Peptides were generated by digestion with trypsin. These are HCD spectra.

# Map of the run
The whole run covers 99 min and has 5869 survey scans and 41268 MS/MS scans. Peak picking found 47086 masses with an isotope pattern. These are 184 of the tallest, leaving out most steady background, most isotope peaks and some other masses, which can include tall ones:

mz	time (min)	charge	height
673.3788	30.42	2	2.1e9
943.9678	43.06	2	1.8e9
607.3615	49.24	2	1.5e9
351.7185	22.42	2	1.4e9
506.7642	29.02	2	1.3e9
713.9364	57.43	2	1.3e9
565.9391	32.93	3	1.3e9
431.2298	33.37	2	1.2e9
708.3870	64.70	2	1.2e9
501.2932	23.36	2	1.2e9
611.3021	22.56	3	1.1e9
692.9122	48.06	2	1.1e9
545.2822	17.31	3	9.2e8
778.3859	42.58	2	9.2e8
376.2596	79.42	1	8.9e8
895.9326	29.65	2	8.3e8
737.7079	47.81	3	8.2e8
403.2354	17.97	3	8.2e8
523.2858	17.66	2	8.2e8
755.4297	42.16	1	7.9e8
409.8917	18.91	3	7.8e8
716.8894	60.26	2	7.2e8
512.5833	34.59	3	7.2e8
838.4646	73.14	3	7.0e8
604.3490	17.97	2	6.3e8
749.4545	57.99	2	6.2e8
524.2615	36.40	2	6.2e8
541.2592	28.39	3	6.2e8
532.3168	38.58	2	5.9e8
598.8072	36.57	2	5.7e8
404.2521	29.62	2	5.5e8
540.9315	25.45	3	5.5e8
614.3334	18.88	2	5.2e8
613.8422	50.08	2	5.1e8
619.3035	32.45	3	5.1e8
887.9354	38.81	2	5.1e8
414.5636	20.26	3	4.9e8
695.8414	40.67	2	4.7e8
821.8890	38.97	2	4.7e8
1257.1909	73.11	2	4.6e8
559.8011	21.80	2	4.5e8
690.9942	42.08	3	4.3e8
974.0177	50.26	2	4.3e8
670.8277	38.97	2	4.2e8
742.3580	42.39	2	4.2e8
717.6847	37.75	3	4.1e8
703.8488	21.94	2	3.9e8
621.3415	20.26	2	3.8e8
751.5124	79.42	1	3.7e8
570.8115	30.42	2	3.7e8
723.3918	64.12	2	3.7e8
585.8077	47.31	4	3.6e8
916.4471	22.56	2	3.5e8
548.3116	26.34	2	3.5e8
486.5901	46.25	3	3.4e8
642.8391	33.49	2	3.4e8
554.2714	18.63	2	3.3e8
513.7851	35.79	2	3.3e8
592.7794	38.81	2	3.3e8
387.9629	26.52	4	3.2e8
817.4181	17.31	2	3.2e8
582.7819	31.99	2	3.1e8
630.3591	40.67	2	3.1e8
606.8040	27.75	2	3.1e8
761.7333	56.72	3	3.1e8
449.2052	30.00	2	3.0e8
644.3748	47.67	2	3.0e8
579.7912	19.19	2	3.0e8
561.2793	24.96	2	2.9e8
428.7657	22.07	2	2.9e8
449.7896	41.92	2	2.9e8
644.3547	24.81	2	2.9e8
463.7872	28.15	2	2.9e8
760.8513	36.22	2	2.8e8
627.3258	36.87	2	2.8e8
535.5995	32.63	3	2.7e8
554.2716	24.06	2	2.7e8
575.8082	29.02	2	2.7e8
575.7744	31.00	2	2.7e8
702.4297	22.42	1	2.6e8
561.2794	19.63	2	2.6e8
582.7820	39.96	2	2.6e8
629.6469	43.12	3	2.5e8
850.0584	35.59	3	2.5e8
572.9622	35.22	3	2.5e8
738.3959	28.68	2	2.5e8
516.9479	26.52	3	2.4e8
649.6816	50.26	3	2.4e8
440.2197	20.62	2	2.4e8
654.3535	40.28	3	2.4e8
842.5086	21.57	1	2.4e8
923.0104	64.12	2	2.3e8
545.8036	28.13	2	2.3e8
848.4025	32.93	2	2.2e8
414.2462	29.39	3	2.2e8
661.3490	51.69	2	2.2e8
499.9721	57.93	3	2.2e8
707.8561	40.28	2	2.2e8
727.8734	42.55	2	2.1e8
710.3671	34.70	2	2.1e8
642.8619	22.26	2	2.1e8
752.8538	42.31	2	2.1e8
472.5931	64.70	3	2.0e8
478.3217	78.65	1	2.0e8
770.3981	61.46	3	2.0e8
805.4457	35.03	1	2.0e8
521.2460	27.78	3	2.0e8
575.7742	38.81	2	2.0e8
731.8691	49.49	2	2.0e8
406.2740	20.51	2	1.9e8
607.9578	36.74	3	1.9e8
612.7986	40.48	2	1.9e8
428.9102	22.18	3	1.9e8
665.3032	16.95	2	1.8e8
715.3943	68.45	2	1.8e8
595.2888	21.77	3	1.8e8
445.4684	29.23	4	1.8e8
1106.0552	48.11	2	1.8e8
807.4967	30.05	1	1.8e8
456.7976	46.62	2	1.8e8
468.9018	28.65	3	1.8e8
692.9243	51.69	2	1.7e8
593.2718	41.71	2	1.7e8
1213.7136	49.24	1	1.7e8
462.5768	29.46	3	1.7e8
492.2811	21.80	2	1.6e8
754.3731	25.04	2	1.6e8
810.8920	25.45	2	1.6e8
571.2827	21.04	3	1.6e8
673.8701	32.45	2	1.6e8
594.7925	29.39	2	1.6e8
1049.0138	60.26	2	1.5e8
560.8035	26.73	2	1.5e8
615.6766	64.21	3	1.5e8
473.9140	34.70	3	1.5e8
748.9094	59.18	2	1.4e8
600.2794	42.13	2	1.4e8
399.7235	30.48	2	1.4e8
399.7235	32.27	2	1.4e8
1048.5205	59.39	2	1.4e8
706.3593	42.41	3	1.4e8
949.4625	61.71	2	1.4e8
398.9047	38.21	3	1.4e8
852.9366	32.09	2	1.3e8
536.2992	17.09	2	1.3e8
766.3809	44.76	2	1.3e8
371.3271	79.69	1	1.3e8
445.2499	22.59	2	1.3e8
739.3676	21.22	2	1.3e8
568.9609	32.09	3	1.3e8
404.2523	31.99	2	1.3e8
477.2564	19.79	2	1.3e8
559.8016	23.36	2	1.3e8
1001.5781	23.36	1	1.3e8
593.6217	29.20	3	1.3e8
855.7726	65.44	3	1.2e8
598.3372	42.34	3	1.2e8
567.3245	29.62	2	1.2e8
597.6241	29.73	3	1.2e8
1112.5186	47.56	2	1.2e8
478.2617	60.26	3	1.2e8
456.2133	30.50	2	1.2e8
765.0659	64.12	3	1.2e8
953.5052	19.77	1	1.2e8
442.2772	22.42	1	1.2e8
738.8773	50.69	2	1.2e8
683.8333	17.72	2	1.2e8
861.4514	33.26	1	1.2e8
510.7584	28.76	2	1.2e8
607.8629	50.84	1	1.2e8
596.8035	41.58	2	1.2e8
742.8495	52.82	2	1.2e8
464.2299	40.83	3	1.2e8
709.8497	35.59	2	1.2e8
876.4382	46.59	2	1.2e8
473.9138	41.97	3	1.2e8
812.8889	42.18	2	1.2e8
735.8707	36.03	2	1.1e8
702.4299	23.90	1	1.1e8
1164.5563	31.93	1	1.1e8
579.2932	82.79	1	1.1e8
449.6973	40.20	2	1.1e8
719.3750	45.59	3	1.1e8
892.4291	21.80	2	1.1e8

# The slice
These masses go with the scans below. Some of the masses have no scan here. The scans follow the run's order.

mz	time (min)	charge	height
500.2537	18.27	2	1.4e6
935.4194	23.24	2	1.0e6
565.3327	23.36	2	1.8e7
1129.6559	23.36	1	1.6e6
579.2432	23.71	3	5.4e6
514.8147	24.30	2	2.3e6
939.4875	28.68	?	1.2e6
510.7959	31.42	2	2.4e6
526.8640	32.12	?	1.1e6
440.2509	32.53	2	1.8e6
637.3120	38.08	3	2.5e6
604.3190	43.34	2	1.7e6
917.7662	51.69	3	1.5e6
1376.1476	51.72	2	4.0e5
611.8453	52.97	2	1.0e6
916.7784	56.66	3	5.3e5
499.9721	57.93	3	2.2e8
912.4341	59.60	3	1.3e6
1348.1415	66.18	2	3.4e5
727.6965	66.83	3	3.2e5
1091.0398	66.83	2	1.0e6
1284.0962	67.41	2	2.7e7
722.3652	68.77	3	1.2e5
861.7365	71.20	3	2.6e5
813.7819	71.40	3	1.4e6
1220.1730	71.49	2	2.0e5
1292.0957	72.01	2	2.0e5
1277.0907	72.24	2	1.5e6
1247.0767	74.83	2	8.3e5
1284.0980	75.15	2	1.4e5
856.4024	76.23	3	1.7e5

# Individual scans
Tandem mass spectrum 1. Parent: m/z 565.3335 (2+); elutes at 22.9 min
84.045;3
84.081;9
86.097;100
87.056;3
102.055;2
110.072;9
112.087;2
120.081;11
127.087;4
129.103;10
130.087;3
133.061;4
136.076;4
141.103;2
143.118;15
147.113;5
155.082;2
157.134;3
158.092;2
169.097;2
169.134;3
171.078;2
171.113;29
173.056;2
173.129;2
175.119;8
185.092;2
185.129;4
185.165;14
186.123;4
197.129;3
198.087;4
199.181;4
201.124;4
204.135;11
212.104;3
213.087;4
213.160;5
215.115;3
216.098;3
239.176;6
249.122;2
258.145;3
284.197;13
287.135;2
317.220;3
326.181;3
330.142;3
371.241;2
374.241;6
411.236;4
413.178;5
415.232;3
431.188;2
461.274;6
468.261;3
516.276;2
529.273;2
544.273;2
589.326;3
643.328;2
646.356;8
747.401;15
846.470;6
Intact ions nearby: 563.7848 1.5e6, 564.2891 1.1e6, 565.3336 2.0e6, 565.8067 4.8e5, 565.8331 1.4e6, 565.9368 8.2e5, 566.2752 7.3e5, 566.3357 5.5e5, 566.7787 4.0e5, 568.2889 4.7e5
Best candidate: VAIVTGGASGIGK
Match probability: 0.99
Fragment annotation: {"147.113": "y1", "204.135": "y2", "317.220": "y3", "374.241": "y4", "461.274": "y5", "589.326": "y7", "646.356": "y8", "747.401": "y9", "846.470": "y10", "171.113": "b2", "284.197": "b3", "129.103": "y1-H2O", "130.087": "y1-NH3", "186.123": "y2-H2O", "258.145": "y6-NH3++", "143.118": "a2", "157.134": "AI-CO internal", "173.129": "VT-CO internal", "185.129": "AI internal", "185.165": "IV-CO internal", "198.087": "TGG-H2O internal", "201.124": "VT internal", "213.160": "IV internal", "216.098": "TGG internal", "287.135": "TGGA internal", "84.081": "imm. K-NH3", "86.097": "imm. L/I"}

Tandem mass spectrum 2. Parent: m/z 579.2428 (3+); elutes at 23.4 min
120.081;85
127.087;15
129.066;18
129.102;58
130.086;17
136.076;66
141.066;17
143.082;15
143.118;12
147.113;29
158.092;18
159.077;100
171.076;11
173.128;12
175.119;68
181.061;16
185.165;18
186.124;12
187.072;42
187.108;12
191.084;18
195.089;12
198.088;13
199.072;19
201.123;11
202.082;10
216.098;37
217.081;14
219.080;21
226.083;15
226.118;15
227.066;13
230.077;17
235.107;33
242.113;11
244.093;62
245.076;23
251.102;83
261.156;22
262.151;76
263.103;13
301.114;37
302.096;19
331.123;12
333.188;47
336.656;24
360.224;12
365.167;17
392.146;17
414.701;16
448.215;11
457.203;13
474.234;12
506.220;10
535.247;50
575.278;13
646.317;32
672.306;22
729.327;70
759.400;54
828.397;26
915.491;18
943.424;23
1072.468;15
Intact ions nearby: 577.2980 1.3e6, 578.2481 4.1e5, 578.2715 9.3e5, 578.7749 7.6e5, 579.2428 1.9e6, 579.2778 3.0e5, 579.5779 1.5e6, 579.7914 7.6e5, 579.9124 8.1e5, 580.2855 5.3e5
Best candidate: DATNDFEDVGHSDSAR
Match probability: 0.99
Fragment annotation: {"175.119": "y1", "333.188": "y3", "448.215": "y4", "535.247": "y5", "672.306": "y6", "336.656": "y6++", "729.327": "y7", "365.167": "y7++", "828.397": "y8", "414.701": "y8++", "943.424": "y9", "1072.468": "y10", "187.072": "b2", "158.092": "y1-NH3", "216.098": "y4-NH3++", "159.077": "a2", "331.123": "TND internal", "392.146": "DFE internal", "120.081": "imm. F"}
Likely co-fragmented peptide: NEGVLATPDSR/2 at m/z 579.79, with b2 244.093, y2 262.151, b3 301.114, y4 474.234, y5 575.278, y6 646.317, y7 759.400, y9 915.491

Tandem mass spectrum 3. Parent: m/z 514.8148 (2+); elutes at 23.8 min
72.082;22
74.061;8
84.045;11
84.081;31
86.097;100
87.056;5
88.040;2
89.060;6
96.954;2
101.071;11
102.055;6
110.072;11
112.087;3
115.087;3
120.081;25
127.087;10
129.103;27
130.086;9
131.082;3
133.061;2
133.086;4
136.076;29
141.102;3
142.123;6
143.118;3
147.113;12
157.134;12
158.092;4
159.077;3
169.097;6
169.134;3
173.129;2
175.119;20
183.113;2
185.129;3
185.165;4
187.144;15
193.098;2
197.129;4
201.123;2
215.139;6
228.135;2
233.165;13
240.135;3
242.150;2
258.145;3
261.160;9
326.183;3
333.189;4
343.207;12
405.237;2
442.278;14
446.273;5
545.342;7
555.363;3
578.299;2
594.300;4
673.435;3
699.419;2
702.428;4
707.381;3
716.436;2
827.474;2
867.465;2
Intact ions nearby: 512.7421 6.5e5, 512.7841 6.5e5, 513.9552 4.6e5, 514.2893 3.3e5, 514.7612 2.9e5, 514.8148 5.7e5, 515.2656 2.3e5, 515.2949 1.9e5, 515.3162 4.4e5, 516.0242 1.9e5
Best candidate: ALQK(carb)VLSAR
Match probability: 0.70
Other contenders: another sequence or form [0.30]
Fragment annotation: {"175.119": "y1", "333.189": "y3", "446.273": "y4", "545.342": "y5", "716.436": "y6", "185.129": "b2", "158.092": "y1-NH3", "699.419": "y6-NH3", "827.474": "y7-NH3", "157.134": "a2", "72.082": "imm. V", "84.045": "imm. Q-NH3", "86.097": "imm. L/I", "101.071": "imm. Q", "112.087": "imm. R-NH3"}

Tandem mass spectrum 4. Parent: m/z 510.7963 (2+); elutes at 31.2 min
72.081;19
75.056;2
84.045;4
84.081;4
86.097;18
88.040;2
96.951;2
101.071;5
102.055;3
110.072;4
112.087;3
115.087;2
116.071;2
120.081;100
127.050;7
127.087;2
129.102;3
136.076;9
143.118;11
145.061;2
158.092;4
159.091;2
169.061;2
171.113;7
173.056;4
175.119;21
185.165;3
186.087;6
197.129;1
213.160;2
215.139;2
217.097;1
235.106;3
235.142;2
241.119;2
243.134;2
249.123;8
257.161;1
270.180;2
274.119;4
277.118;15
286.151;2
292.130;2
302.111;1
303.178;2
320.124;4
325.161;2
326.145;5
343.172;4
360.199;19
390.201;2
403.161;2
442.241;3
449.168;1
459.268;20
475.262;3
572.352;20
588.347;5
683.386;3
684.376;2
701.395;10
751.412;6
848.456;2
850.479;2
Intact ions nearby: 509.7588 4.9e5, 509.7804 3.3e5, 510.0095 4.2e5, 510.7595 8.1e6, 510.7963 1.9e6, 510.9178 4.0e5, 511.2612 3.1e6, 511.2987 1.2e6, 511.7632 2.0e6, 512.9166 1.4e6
Best candidate: GIVYLSNVR
Match probability: 0.99
Fragment annotation: {"175.119": "y1", "475.262": "y4", "588.347": "y5", "751.412": "y6", "850.479": "y7", "171.113": "b2", "270.180": "b3", "158.092": "y1-NH3", "257.161": "y2-NH3", "143.118": "a2", "72.081": "imm. V", "86.097": "imm. L/I", "112.087": "imm. R-NH3", "136.076": "imm. Y"}
Likely co-fragmented peptide: GDFELVGQR/2 at m/z 510.76, with b2 173.056, y2 303.178, b3 320.124, y3 360.199, b4 449.168, y4 459.268, y5 572.352, y6 701.395

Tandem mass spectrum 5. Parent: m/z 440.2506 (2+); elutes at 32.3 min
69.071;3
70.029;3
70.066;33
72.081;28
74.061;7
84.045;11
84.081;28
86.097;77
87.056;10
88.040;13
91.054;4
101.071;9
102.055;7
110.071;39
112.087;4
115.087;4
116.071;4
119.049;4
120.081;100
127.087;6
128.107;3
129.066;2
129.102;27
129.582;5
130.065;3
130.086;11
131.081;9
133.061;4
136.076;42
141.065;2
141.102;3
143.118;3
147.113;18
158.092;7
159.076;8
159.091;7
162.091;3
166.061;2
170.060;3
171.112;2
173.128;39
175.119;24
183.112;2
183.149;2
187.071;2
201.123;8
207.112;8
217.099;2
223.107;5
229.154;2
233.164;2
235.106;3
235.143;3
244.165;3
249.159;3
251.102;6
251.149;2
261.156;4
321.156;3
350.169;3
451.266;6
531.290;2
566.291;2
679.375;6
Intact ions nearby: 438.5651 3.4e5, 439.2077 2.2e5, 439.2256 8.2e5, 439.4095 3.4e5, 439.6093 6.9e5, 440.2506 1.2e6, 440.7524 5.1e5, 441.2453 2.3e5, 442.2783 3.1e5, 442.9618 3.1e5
Best candidate: TVLDIYR
Match probability: 0.20
Other contenders: TVIDIYR [0.20]; another sequence or form [0.60]
I/L variants: identical fragment masses.
Fragment annotation (best match): {"175.119": "y1", "451.266": "y3", "566.291": "y4", "679.375": "y5", "201.123": "b2", "158.092": "y1-NH3", "321.156": "y2-NH3", "183.112": "b2-H2O", "74.061": "a1", "173.128": "a2", "72.081": "imm. V", "86.097": "imm. L/I", "88.040": "imm. D", "112.087": "imm. R-NH3", "136.076": "imm. Y"}

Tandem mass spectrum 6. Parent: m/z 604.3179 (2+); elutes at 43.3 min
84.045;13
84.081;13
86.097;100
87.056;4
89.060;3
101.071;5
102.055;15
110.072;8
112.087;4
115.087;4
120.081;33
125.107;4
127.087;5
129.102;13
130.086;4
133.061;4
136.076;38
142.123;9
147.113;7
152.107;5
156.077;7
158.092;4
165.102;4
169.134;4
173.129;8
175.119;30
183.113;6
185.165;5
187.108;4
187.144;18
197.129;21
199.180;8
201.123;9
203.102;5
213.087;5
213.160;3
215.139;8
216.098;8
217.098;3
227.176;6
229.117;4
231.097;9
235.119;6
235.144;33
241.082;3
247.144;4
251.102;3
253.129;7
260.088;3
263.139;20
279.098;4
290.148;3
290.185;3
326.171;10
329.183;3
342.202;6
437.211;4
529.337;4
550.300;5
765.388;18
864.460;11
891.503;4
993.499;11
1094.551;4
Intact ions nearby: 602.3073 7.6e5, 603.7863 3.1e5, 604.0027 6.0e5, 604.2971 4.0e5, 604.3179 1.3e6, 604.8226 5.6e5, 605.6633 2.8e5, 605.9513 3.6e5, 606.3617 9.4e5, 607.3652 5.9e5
Best candidate: LTEVSQLFDR
Match probability: 0.99
Fragment annotation: {"175.119": "y1", "290.148": "y2", "437.211": "y3", "550.300": "y4", "765.388": "y6", "864.460": "y7", "993.499": "y8", "1094.551": "y9", "215.139": "b2", "158.092": "y1-NH3", "197.129": "b2-H2O", "326.171": "b3-H2O", "187.144": "a2", "187.108": "VS internal", "201.123": "EV-CO internal", "203.102": "TE-CO internal", "213.087": "TE-H2O internal", "216.098": "SQ internal", "229.117": "EV internal", "231.097": "TE internal", "329.183": "SQL internal", "84.045": "imm. E-H2O", "86.097": "imm. L/I", "101.071": "imm. Q", "102.055": "imm. E", "112.087": "imm. R-NH3", "120.081": "imm. F"}

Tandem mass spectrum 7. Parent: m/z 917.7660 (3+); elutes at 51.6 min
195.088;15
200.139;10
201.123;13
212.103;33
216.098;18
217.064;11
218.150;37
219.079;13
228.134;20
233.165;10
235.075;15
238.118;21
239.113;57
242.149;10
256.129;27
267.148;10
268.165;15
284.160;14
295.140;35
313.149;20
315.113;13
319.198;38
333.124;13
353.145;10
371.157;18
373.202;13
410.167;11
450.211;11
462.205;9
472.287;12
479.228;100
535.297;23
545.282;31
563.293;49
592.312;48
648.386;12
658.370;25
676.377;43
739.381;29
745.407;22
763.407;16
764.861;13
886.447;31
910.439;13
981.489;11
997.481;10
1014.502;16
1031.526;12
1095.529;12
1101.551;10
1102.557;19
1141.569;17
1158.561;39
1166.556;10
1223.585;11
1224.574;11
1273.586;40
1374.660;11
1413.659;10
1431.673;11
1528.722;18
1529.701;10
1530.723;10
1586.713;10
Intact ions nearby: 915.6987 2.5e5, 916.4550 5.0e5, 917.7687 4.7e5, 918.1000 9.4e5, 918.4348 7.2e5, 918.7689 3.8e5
Best candidate: HTGPGILSM(ox)ANAGPGTN(deam)GSQFFIC(cam)TAK
Match probability: 0.99
Fragment annotation: {"218.150": "y2", "319.198": "y3", "479.228": "y4", "592.312": "y5", "739.381": "y6", "886.447": "y7", "1014.502": "y8", "1101.551": "y9", "1158.561": "y10", "1273.586": "y11", "1431.673": "y13", "1528.722": "y14", "764.861": "y14++", "239.113": "b2", "450.211": "b5", "563.293": "b6", "676.377": "b7", "763.407": "b8", "910.439": "b9", "981.489": "b10", "1095.529": "b11", "1166.556": "b12", "1223.585": "b13", "200.139": "y2-H2O", "201.123": "y2-NH3", "462.205": "y4-NH3", "997.481": "y8-NH3", "1413.659": "y13-H2O", "545.282": "b6-H2O", "658.370": "b7-H2O", "745.407": "b8-H2O", "373.202": "b8-H2O++", "1031.526": "b11-CH4SO", "1102.557": "b12-CH4SO", "535.297": "a6", "648.386": "a7", "212.103": "GPG internal", "216.098": "SQ internal", "217.064": "SM(ox)-H2O internal", "219.079": "M(ox)A internal", "235.075": "SM(ox) internal", "238.118": "TGP-H2O internal", "256.129": "TGP internal", "268.165": "PGI internal", "313.149": "TGPG internal", "333.124": "M(ox)AN internal", "371.157": "PGTN(deam) internal"}

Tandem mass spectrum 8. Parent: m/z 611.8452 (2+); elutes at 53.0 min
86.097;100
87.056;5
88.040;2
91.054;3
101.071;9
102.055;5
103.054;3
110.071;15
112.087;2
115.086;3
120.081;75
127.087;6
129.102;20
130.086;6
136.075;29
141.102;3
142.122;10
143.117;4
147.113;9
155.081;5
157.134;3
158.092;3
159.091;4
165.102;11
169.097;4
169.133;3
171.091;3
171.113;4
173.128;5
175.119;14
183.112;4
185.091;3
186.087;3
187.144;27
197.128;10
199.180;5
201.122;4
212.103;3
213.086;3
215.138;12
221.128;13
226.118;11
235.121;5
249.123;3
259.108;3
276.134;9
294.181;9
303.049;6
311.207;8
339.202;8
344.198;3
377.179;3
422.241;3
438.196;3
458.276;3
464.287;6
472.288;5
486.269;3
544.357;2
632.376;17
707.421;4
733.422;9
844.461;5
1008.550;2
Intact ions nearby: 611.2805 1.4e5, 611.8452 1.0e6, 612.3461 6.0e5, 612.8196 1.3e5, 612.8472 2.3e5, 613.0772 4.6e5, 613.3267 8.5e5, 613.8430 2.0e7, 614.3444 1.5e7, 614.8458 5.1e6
Best candidate: ITFQTPAGLFK
Match probability: 0.99
Fragment annotation: {"147.113": "y1", "294.181": "y2", "464.287": "y4", "632.376": "y6", "733.422": "y7", "1008.550": "y9", "215.138": "b2", "129.102": "y1-H2O", "130.086": "y1-NH3", "844.461": "y8-NH3", "422.241": "y8-H2O++", "197.128": "b2-H2O", "344.198": "b3-H2O", "187.144": "a2", "141.102": "PA-CO internal", "143.117": "GL-CO internal", "169.097": "PA internal", "171.113": "GL internal", "221.128": "TF-CO internal", "226.118": "PAG internal", "249.123": "TF internal", "276.134": "FQ internal", "339.202": "PAGL internal", "377.179": "TFQ internal", "486.269": "PAGLF internal", "86.097": "imm. L/I", "101.071": "imm. Q", "120.081": "imm. F"}

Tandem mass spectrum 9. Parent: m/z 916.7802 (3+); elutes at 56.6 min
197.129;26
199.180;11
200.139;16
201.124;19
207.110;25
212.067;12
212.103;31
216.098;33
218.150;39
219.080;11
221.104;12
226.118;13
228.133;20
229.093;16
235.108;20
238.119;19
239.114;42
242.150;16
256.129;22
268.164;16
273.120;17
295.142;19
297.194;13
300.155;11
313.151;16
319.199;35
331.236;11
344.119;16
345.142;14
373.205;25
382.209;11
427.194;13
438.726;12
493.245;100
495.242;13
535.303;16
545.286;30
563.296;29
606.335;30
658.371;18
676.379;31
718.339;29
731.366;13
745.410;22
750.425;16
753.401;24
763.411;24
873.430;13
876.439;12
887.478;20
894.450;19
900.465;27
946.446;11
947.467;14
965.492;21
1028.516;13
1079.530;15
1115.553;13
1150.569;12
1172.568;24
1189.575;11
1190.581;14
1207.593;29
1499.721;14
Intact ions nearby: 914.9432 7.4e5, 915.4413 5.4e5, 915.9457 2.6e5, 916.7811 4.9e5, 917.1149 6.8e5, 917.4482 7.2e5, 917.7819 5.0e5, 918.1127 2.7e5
Relative to scan 7, this peptide measures about 2.96 Da lighter. Shared peaks include scan 7's b2, b6, b7, b8, y2 and y3.
Best candidate: HTGPGILSMANAGPGTNGSQFFIC(pam)TAK
Match probability: 0.90
Fragment annotation: {"218.150": "y2", "319.199": "y3", "493.245": "y4", "606.335": "y5", "753.401": "y6", "900.465": "y7", "1028.516": "y8", "1115.553": "y9", "1172.568": "y10", "239.114": "b2", "563.296": "b6", "676.379": "b7", "763.411": "b8", "382.209": "b8++", "894.450": "b9", "965.492": "b10", "1079.530": "b11", "1150.569": "b12", "1207.593": "b13", "200.139": "y2-H2O", "201.124": "y2-NH3", "238.119": "y4-H2O++", "221.104": "b2-H2O", "545.286": "b6-H2O", "658.371": "b7-H2O", "745.410": "b8-H2O", "373.205": "b8-H2O++", "876.439": "b9-H2O", "438.726": "b9-H2O++", "947.467": "b10-H2O", "1189.575": "b13-H2O", "535.303": "a6", "212.103": "GPG internal", "216.098": "TN internal", "219.080": "SM internal", "226.118": "AGP internal", "256.129": "TGP internal", "268.164": "PGI internal", "273.120": "GTN internal", "295.142": "FF internal", "313.151": "TGPG internal", "427.194": "PGTNG internal", "1190.581": "b13-H2O M+1"}

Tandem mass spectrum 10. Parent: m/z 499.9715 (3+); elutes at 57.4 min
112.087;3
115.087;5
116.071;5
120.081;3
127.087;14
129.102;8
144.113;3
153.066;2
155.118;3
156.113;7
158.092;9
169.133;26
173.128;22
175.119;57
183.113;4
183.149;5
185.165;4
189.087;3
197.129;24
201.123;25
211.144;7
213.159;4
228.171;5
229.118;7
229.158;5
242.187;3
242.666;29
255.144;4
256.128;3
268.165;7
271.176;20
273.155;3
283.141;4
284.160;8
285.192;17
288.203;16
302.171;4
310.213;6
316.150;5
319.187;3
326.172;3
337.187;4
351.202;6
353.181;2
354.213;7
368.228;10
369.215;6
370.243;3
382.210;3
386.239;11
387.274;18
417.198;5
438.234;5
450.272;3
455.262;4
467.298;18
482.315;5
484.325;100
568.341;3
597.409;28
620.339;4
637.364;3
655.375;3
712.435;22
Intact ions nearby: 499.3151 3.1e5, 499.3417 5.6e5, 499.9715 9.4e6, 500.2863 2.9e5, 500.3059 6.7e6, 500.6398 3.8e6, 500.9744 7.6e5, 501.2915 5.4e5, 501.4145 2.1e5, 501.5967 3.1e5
Best candidate: IK(carb)TVTSLDLPVLR
Match probability: 0.75
Other contenders: (carb)-IKTVTSLDLPVLR [0.10]
The peaks do not settle the modification site.
Fragment annotation (best match): {"175.119": "y1", "288.203": "y2", "387.274": "y3", "484.325": "y4", "242.666": "y4++", "597.409": "y5", "712.435": "y6", "285.192": "b2", "386.239": "b3", "158.092": "y1-NH3", "271.176": "y2-NH3", "370.243": "y3-NH3", "268.165": "b2-NH3", "368.228": "b3-H2O", "369.215": "b3-NH3", "467.298": "b4-H2O", "568.341": "b5-H2O", "655.375": "b6-H2O", "169.133": "PV-CO internal", "173.128": "TV-CO internal", "183.113": "TV-H2O internal", "183.149": "LP-CO internal", "185.165": "VL-CO internal", "189.087": "TS internal", "197.129": "PV internal", "201.123": "TV internal", "211.144": "LP internal", "213.159": "VL internal", "229.118": "LD internal", "255.144": "K(carb)T-H2O internal", "273.155": "K(carb)T internal", "284.160": "TVT-H2O internal", "302.171": "TVT internal", "310.213": "LPV internal", "316.150": "SLD internal", "326.172": "DLP internal", "417.198": "TSLD internal", "112.087": "imm. R-NH3"}

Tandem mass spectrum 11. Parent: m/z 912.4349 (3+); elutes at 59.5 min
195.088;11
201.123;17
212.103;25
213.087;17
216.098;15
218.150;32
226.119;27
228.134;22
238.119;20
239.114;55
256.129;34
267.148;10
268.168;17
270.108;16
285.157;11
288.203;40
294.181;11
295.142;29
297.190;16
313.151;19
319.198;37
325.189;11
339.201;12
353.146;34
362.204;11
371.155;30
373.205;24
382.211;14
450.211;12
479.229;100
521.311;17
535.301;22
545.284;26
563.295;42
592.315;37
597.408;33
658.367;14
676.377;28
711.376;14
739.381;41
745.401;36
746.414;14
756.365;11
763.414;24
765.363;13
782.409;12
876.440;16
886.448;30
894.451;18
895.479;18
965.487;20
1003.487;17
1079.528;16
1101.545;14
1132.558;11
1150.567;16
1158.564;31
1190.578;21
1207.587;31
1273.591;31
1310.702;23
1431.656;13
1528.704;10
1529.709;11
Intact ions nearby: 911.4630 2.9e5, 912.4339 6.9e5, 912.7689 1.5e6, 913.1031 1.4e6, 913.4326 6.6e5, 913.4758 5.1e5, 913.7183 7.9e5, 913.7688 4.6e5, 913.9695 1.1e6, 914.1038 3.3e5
Relative to scan 7, the neutral mass is about 15.99 Da lighter. Recurring here: that scan's y5, y6, y7, y9, y10, y11, y13 and y14. Shifted by that mass: scan 7's b9 to 894.451, b10 to 965.487, b11 to 1079.528, b12 to 1150.567, b13 to 1207.587.
Best candidate: HTGPGILSMANAGPGTN(deam)GSQFFIC(cam)TAK
Match probability: 0.99
Fragment annotation: {"218.150": "y2", "319.198": "y3", "479.229": "y4", "592.315": "y5", "739.381": "y6", "886.448": "y7", "1101.545": "y9", "1158.564": "y10", "1273.591": "y11", "1431.656": "y13", "1528.704": "y14", "239.114": "b2", "450.211": "b5", "563.295": "b6", "676.377": "b7", "763.414": "b8", "382.211": "b8++", "894.451": "b9", "965.487": "b10", "1079.528": "b11", "1150.567": "b12", "1207.587": "b13", "201.123": "y2-NH3", "545.284": "b6-H2O", "658.367": "b7-H2O", "745.401": "b8-H2O", "373.205": "b8-H2O++", "876.440": "b9-H2O", "1132.558": "b12-H2O", "535.301": "a6", "212.103": "GPG internal", "216.098": "SQ internal", "226.119": "AGP internal", "238.119": "TGP-H2O internal", "256.129": "TGP internal", "267.148": "FF-CO internal", "268.168": "PGI internal", "295.142": "FF internal", "313.151": "TGPG internal", "325.189": "GPGI internal", "371.155": "PGTN(deam) internal", "1529.709": "y14 M+1"}

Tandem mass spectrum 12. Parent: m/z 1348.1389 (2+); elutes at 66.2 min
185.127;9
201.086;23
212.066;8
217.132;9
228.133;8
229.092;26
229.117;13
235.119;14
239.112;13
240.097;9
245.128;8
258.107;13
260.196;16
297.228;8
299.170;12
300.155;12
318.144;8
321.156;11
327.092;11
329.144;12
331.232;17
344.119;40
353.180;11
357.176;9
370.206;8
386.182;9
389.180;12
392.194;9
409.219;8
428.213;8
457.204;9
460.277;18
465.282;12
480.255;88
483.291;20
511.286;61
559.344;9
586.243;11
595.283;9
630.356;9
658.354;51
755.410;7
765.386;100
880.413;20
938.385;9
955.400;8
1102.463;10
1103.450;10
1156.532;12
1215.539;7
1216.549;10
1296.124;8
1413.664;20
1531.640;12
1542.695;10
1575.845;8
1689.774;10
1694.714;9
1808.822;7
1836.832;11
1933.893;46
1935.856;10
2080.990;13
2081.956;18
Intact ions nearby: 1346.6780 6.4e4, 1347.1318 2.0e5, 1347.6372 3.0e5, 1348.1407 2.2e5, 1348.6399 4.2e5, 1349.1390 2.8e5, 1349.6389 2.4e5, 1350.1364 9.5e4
Best candidate: NNDLEMTHFIEGEYLAEQVEAIK as its M+2 isotope
Match probability: 0.55
Other contenders: NNDLEMTHFIEGEYLAEQ(deam)VEAIK as its M+1 isotope [0.45]
Deamidation and a 13C precursor both add about 1 Da.
Fragment annotation (best match): {"260.196": "y2", "331.232": "y3", "460.277": "y4", "559.344": "y5", "229.092": "b2", "344.119": "b3", "457.204": "b4", "586.243": "b5", "955.400": "b8", "1102.463": "b9", "1215.539": "b10", "212.066": "b2-NH3", "327.092": "b3-NH3", "1216.549": "b10 M+1"}

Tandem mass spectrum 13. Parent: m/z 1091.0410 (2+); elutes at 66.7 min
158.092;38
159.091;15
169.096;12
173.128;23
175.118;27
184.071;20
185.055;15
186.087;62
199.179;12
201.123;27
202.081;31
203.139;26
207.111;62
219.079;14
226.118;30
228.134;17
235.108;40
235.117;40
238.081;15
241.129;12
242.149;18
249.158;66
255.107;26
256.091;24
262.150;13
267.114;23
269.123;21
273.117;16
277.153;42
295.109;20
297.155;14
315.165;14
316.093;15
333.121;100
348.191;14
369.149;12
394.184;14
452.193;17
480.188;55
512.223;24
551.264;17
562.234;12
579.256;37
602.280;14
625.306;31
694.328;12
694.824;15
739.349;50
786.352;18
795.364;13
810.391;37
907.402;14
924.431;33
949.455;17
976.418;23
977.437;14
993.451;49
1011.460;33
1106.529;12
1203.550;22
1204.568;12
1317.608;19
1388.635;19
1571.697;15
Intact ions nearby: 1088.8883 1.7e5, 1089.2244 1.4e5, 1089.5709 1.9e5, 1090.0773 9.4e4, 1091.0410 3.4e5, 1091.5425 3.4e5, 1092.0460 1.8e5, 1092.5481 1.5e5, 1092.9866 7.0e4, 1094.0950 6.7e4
Best candidate: NAM(ox)FVPHYNLNANSIIYAL
Match probability: 0.50
Other contenders: NAM(ox)FVPHYNLNANSILYAL [0.50]
I/L variants: identical fragment masses.
Fragment annotation (best match): {"203.139": "y2", "186.087": "b2", "333.121": "b3", "480.188": "b4", "579.256": "b5", "976.418": "b8", "1203.550": "b10", "602.280": "b10++", "1317.608": "b11", "1388.635": "b12", "694.824": "b12++", "795.364": "b14++", "348.191": "y3-H2O", "269.123": "b3-CH4SO", "316.093": "b3-NH3", "562.234": "b5-NH3", "1571.697": "b14-H2O", "786.352": "b14-H2O++", "158.092": "a2", "452.193": "a4", "551.264": "a5", "255.107": "ANS-H2O internal", "273.117": "ANS internal", "297.155": "NSI-H2O internal", "315.165": "NSI internal", "512.223": "PHYN internal", "625.306": "PHYNL internal", "739.349": "PHYNLN internal"}

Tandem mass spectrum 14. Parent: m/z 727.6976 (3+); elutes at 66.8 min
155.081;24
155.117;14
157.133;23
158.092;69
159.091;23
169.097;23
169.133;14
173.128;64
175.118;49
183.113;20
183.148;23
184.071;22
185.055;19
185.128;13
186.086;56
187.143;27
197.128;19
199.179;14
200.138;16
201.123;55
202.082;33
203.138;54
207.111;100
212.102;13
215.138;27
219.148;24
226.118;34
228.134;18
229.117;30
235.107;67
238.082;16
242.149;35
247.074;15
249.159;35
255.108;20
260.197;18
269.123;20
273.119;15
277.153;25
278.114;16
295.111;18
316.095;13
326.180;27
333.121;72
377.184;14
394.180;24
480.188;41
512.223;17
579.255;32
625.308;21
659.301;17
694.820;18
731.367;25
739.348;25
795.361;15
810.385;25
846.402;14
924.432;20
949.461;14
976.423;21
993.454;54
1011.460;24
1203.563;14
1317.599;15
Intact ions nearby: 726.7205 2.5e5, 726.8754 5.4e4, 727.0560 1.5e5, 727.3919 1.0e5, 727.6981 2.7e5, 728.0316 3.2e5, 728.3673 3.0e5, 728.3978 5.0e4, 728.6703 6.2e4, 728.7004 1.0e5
Best candidate: NAM(ox)FVPHYNLNANSIIYAL
Match probability: 0.50
Other contenders: NAM(ox)FVPHYNLNANSILYAL [0.50]
I/L variants: identical fragment masses.
Fragment annotation (best match): {"203.138": "y2", "186.086": "b2", "333.121": "b3", "480.188": "b4", "579.255": "b5", "976.423": "b8", "1203.563": "b10", "1317.599": "b11", "659.301": "b11++", "694.820": "b12++", "795.361": "b14++", "185.128": "y2-H2O", "269.123": "b3-CH4SO", "316.095": "b3-NH3", "158.092": "a2", "255.108": "ANS-H2O internal", "273.119": "ANS internal", "394.180": "M(ox)FV internal", "512.223": "PHYN internal", "625.308": "PHYNL internal", "739.348": "PHYNLN internal"}

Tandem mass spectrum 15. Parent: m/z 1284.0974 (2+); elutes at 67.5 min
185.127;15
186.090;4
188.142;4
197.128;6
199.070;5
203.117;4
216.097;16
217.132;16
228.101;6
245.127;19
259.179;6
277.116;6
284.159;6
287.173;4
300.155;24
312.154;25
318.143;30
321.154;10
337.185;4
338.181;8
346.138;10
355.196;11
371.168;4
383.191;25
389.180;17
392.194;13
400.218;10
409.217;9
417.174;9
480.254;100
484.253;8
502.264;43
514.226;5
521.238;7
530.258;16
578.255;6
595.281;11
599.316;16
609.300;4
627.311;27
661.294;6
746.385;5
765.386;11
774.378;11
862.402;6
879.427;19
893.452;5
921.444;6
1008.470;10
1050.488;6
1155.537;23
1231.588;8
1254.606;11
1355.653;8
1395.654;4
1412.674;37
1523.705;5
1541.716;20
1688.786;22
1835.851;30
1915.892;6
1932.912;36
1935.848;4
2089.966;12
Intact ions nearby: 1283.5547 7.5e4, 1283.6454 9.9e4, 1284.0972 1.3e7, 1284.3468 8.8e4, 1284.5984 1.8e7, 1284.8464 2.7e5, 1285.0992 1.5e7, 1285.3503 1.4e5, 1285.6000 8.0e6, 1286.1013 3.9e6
Best candidate: IADM(cam)FPFFEGTVFENGIDAAYR
Match probability: 0.70
Other contenders: another sequence or form [0.30]
Fragment annotation: {"338.181": "y2", "409.217": "y3", "480.254": "y4", "595.281": "y5", "765.386": "y7", "879.427": "y8", "1008.470": "y9", "1254.606": "y11", "1355.653": "y12", "1541.716": "y14", "1835.851": "y16", "1932.912": "y17", "185.127": "b2", "300.155": "b3", "321.154": "y2-NH3", "392.194": "y3-NH3", "578.255": "y5-NH3", "862.402": "y8-NH3", "1395.654": "y13-NH3", "1523.705": "y14-H2O", "1915.892": "y17-NH3", "217.132": "FP-CO internal", "245.127": "FP internal", "277.116": "FE internal", "521.238": "PFFE internal"}

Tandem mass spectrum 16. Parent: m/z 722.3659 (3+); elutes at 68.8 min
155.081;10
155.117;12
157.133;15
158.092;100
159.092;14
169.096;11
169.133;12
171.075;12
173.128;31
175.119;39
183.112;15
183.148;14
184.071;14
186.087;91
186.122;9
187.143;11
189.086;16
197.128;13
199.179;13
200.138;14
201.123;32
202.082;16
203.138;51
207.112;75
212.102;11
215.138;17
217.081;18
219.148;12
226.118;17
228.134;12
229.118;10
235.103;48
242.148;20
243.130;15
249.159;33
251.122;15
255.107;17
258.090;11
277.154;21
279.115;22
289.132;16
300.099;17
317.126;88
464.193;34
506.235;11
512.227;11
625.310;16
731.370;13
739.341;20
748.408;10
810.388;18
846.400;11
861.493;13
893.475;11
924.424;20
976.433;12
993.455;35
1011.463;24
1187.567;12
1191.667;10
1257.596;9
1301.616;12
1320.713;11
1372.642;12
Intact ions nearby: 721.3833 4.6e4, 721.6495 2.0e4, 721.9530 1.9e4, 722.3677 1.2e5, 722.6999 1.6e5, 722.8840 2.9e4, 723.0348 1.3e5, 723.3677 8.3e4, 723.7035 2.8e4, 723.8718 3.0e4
Best candidate: NAMFVPHYNLNANSIIYAL
Match probability: 0.45
Other contenders: NAMFVPHYNLNANSILYAL [0.45]
I/L variants: identical fragment masses.
Fragment annotation (best match): {"203.138": "y2", "186.087": "b2", "317.126": "b3", "464.193": "b4", "1187.567": "b10", "1301.616": "b11", "1372.642": "b12", "300.099": "b3-NH3", "158.092": "a2", "289.132": "a3", "512.227": "PHYN internal", "625.310": "PHYNL internal"}

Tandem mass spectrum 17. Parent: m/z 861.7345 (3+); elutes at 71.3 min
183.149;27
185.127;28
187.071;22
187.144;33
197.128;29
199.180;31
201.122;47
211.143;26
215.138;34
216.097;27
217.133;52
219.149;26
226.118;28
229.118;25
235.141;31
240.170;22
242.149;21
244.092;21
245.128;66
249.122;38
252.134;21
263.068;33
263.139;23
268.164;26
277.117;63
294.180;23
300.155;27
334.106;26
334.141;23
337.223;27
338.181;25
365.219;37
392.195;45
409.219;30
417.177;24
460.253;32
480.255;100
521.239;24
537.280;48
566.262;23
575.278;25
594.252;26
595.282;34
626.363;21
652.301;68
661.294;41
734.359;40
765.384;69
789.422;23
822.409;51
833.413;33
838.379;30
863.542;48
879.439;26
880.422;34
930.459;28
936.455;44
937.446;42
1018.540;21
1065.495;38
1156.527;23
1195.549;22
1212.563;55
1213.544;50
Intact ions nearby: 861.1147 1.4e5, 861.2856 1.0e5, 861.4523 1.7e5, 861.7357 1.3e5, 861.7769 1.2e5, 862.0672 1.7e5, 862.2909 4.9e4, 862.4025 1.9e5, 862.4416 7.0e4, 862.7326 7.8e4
Best candidate: IADM(ox)FPFFEGTVFENGID(cam)AAYR
Match probability: 0.70
Other contenders: another sequence or form [0.30]
Fragment annotation: {"338.181": "y2", "409.219": "y3", "480.255": "y4", "652.301": "y5", "765.384": "y6", "822.409": "y7", "936.455": "y8", "1065.495": "y9", "1212.563": "y10", "185.127": "b2", "300.155": "b3", "594.252": "b5", "838.379": "b7", "392.195": "y3-NH3", "566.262": "a5", "334.106": "ADM(ox) internal", "334.141": "FEG internal", "521.239": "PFFE internal"}

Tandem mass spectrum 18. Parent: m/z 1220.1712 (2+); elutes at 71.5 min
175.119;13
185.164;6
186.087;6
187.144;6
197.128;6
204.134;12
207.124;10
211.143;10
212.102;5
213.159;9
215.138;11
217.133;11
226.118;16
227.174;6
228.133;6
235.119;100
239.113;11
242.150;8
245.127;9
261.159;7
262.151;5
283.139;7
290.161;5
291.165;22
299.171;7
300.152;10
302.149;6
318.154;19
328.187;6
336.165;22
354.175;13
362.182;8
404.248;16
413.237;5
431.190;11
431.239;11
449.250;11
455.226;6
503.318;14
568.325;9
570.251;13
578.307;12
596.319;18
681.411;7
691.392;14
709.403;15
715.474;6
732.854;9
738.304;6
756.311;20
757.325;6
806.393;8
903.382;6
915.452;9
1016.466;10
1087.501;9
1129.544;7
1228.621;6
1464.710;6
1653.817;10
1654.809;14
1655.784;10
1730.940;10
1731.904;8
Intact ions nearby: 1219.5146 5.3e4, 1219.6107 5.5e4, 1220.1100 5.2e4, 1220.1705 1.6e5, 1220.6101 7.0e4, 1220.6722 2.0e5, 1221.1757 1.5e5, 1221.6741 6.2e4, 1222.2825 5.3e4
Best candidate: PHTIFLPQQTDADFILVVLSGK
Match probability: 0.99
Fragment annotation: {"204.134": "y2", "291.165": "y3", "404.248": "y4", "503.318": "y5", "715.474": "y7", "1730.940": "y16", "235.119": "b2", "336.165": "b3", "449.250": "b4", "596.319": "b5", "709.403": "b6", "1464.710": "b13", "732.854": "b13++", "806.393": "b14++", "318.154": "b3-H2O", "431.239": "b4-H2O", "578.307": "b5-H2O", "691.392": "b6-H2O", "207.124": "a2", "568.325": "a5", "681.411": "a6", "185.164": "LV-CO internal", "187.144": "TI-CO internal", "197.128": "TI-H2O internal", "211.143": "LP internal", "213.159": "LV internal", "215.138": "TI internal", "226.118": "PQ internal", "227.174": "IL internal", "239.113": "HT internal", "261.159": "IF internal", "354.175": "PQQ internal", "455.226": "PQQT internal", "570.251": "PQQTD internal"}

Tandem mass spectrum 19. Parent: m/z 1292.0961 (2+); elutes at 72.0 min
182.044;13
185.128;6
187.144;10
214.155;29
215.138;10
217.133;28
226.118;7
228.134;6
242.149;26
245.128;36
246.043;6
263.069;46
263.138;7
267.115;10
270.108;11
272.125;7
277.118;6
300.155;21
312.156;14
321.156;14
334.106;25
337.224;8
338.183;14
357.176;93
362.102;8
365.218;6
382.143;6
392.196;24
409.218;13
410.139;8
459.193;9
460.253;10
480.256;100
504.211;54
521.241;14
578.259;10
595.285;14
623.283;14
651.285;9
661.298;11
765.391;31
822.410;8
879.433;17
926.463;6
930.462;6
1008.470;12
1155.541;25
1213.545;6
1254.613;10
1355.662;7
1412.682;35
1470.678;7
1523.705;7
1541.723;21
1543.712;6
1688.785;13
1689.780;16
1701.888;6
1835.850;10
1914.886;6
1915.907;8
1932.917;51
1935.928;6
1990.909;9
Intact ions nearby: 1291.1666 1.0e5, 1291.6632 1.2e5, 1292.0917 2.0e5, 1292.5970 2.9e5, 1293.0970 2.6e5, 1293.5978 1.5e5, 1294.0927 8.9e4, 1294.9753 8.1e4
Best candidate: (cam)-IADM(ox)FPFFEGTVFENGIDAAYR
Match probability: 0.70
Other contenders: another sequence or form [0.30]
Fragment annotation: {"338.183": "y2", "409.218": "y3", "480.256": "y4", "595.285": "y5", "765.391": "y7", "879.433": "y8", "1008.470": "y9", "1155.541": "y10", "1254.613": "y11", "1355.662": "y12", "1412.682": "y13", "1541.723": "y14", "1688.785": "y15", "1835.850": "y16", "1932.917": "y17", "242.149": "b2", "357.176": "b3", "504.211": "b4", "651.285": "b5", "321.156": "y2-NH3", "392.196": "y3-NH3", "578.259": "y5-NH3", "1523.705": "y14-H2O", "1914.886": "y17-H2O", "1915.907": "y17-NH3", "214.155": "a2", "623.283": "a5", "217.133": "FP-CO internal", "245.128": "FP internal", "263.069": "DM(ox) internal", "277.118": "FE internal", "300.155": "IDA internal", "334.106": "ADM(ox) internal", "410.139": "DM(ox)F internal", "521.241": "PFFE internal", "1689.780": "y15 M+1"}

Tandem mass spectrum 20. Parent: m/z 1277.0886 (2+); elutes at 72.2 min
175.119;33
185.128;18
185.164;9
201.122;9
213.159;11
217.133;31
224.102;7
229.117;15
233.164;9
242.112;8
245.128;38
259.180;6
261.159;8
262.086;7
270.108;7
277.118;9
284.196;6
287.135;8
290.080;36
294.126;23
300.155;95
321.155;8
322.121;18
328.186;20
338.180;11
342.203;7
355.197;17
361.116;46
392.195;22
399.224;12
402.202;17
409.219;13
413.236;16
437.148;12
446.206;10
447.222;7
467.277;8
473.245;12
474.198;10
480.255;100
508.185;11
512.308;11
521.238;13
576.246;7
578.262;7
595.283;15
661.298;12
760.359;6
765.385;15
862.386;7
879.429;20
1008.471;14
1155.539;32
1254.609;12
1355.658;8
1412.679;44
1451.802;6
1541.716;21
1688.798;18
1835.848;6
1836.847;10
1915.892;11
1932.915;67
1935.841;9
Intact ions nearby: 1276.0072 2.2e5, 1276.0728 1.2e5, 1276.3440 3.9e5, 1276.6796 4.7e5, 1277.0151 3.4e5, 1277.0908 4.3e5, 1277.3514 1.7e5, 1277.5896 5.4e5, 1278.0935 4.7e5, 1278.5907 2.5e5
Best candidate: unidentified

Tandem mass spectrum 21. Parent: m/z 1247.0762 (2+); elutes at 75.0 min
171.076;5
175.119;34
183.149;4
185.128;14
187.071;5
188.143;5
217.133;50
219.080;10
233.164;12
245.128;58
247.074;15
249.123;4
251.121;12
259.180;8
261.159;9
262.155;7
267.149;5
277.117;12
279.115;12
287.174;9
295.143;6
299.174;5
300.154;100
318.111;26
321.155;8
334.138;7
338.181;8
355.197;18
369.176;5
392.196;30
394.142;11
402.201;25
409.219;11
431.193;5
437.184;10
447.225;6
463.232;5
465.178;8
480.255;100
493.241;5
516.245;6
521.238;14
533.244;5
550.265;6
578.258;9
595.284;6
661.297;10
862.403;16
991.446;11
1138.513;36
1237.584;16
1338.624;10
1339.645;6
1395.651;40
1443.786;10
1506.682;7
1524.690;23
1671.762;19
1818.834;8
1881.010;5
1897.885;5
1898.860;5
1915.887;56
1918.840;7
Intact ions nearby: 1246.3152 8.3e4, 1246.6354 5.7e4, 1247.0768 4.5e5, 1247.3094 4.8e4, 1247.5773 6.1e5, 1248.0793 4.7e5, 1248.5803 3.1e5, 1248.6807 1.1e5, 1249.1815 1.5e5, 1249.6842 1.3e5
Best candidate: IADMFPFFEGTVFEN(-nh3)GIDAAYR
Match probability: 0.70
Other contenders: another sequence or form [0.30]
Fragment annotation: {"175.119": "y1", "338.181": "y2", "409.219": "y3", "480.255": "y4", "595.284": "y5", "862.403": "y8", "991.446": "y9", "1138.513": "y10", "1237.584": "y11", "1338.624": "y12", "1395.651": "y13", "1524.690": "y14", "1671.762": "y15", "1818.834": "y16", "1915.887": "y17", "185.128": "b2", "300.154": "b3", "431.193": "b4", "578.258": "b5", "1898.860": "b17", "321.155": "y2-NH3", "392.196": "y3-NH3", "463.232": "y4-NH3", "1506.682": "y14-H2O", "1897.885": "y17-H2O", "550.265": "a5", "187.071": "AD internal", "217.133": "FP-CO internal", "219.080": "DM-CO internal", "245.128": "FP internal", "247.074": "DM internal", "249.123": "FE-CO internal", "251.121": "MF-CO internal", "267.149": "FF-CO internal", "277.117": "FE internal", "279.115": "MF internal", "295.143": "FF internal", "318.111": "ADM internal", "334.138": "FEG internal", "394.142": "DMF internal", "465.178": "ADMF internal", "521.238": "PFFE internal"}

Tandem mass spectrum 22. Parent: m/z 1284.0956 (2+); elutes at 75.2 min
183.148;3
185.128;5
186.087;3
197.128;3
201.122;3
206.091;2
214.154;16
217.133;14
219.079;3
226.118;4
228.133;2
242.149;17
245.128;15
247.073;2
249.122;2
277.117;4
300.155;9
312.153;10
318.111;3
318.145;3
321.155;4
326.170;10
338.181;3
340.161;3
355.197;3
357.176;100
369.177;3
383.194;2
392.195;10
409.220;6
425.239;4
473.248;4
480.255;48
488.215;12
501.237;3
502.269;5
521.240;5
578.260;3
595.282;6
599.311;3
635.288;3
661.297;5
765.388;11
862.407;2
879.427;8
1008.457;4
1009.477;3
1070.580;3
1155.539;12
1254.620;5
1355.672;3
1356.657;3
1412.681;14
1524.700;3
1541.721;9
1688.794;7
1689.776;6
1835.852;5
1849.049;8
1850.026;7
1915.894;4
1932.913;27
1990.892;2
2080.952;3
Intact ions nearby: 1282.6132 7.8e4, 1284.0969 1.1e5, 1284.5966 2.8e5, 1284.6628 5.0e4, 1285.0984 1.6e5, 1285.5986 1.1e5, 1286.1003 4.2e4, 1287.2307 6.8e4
Best candidate: (cam)-IADMFPFFEGTVFENGIDAAYR
Match probability: 0.65
Other contenders: IAD(cam)MFPFFEGTVFENGIDAAYR [0.05]; another sequence or form [0.30]
The peaks do not settle the modification site.
Fragment annotation (best match): {"338.181": "y2", "409.220": "y3", "480.255": "y4", "595.282": "y5", "765.388": "y7", "879.427": "y8", "1008.457": "y9", "1254.620": "y11", "1355.672": "y12", "1541.721": "y14", "1835.852": "y16", "1932.913": "y17", "242.149": "b2", "357.176": "b3", "488.215": "b4", "635.288": "b5", "1688.794": "b14", "321.155": "y2-NH3", "392.195": "y3-NH3", "578.260": "y5-NH3", "862.407": "y8-NH3", "1524.700": "y14-NH3", "1915.894": "y17-NH3", "214.154": "a2", "201.122": "TV internal", "217.133": "FP-CO internal", "219.079": "DM-CO internal", "245.128": "FP internal", "247.073": "DM internal", "249.122": "FE-CO internal", "277.117": "FE internal", "300.155": "IDA internal", "318.111": "ADM internal", "521.240": "PFFE internal"}

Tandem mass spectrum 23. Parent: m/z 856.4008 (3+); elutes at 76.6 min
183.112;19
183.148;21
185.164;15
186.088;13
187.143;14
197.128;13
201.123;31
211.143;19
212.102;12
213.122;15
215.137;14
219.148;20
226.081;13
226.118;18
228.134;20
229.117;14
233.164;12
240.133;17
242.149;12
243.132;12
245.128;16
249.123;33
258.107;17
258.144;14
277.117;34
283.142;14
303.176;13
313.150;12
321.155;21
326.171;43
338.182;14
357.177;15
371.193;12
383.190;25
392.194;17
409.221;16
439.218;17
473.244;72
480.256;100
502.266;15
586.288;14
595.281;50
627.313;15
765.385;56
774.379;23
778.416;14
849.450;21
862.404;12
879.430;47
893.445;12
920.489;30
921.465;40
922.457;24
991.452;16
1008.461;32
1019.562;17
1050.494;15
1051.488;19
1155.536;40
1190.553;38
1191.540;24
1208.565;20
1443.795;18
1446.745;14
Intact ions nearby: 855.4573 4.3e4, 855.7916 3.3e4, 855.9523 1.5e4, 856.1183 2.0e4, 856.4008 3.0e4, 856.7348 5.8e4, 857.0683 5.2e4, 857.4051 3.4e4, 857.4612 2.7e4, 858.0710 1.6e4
Best candidate: (cam)-IADMFPFFEGTVFENGIDAAYR
Match probability: 0.35
Other contenders: another sequence or form [0.65]
Fragment annotation: {"338.182": "y2", "409.221": "y3", "480.256": "y4", "595.281": "y5", "765.385": "y7", "879.430": "y8", "1008.461": "y9", "242.149": "b2", "357.177": "b3", "321.155": "y2-NH3", "392.194": "y3-NH3", "862.404": "y8-NH3", "991.452": "y9-NH3", "240.133": "GTV-H2O internal", "258.107": "DAA internal", "258.144": "GTV internal", "371.193": "IDAA internal"}

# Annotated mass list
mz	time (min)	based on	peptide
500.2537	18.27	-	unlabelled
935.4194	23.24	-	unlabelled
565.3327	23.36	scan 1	VAIVTGGASGIGK
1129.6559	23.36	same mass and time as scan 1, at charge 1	VAIVTGGASGIGK
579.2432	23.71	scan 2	DATNDFEDVGHSDSAR
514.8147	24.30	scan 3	ALQK(carb)VLSAR (uncertain)
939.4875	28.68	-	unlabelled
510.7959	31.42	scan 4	GIVYLSNVR
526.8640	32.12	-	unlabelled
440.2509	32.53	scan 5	TVLDIYR (only a guess)
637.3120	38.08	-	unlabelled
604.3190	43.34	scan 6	LTEVSQLFDR
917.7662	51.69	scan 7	HTGPGILSM(ox)ANAGPGTN(deam)GSQFFIC(cam)TAK
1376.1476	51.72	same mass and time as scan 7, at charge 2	HTGPGILSM(ox)ANAGPGTN(deam)GSQFFIC(cam)TAK
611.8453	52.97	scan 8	ITFQTPAGLFK
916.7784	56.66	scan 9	HTGPGILSMANAGPGTNGSQFFIC(pam)TAK
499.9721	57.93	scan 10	IK(carb)TVTSLDLPVLR (site uncertain)
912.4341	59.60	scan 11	HTGPGILSMANAGPGTN(deam)GSQFFIC(cam)TAK
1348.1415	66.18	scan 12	NNDLEMTHFIEGEYLAEQVEAIK as its M+2 isotope (uncertain)
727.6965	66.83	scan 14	NAM(ox)FVPHYNLNANSIIYAL (I or L uncertain)
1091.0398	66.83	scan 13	NAM(ox)FVPHYNLNANSIIYAL (I or L uncertain)
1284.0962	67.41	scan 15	IADM(cam)FPFFEGTVFENGIDAAYR (uncertain)
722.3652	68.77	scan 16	NAMFVPHYNLNANSIIYAL (I or L uncertain)
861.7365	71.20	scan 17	IADM(ox)FPFFEGTVFENGID(cam)AAYR (uncertain)
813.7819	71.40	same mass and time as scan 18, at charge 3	PHTIFLPQQTDADFILVVLSGK
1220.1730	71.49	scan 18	PHTIFLPQQTDADFILVVLSGK
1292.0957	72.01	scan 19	(cam)-IADM(ox)FPFFEGTVFENGIDAAYR (uncertain)
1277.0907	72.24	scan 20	unlabelled
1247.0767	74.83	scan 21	IADMFPFFEGTVFEN(-nh3)GIDAAYR (uncertain)
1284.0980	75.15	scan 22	(cam)-IADMFPFFEGTVFENGIDAAYR (uncertain)
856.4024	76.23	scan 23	(cam)-IADMFPFFEGTVFENGIDAAYR (only a guess)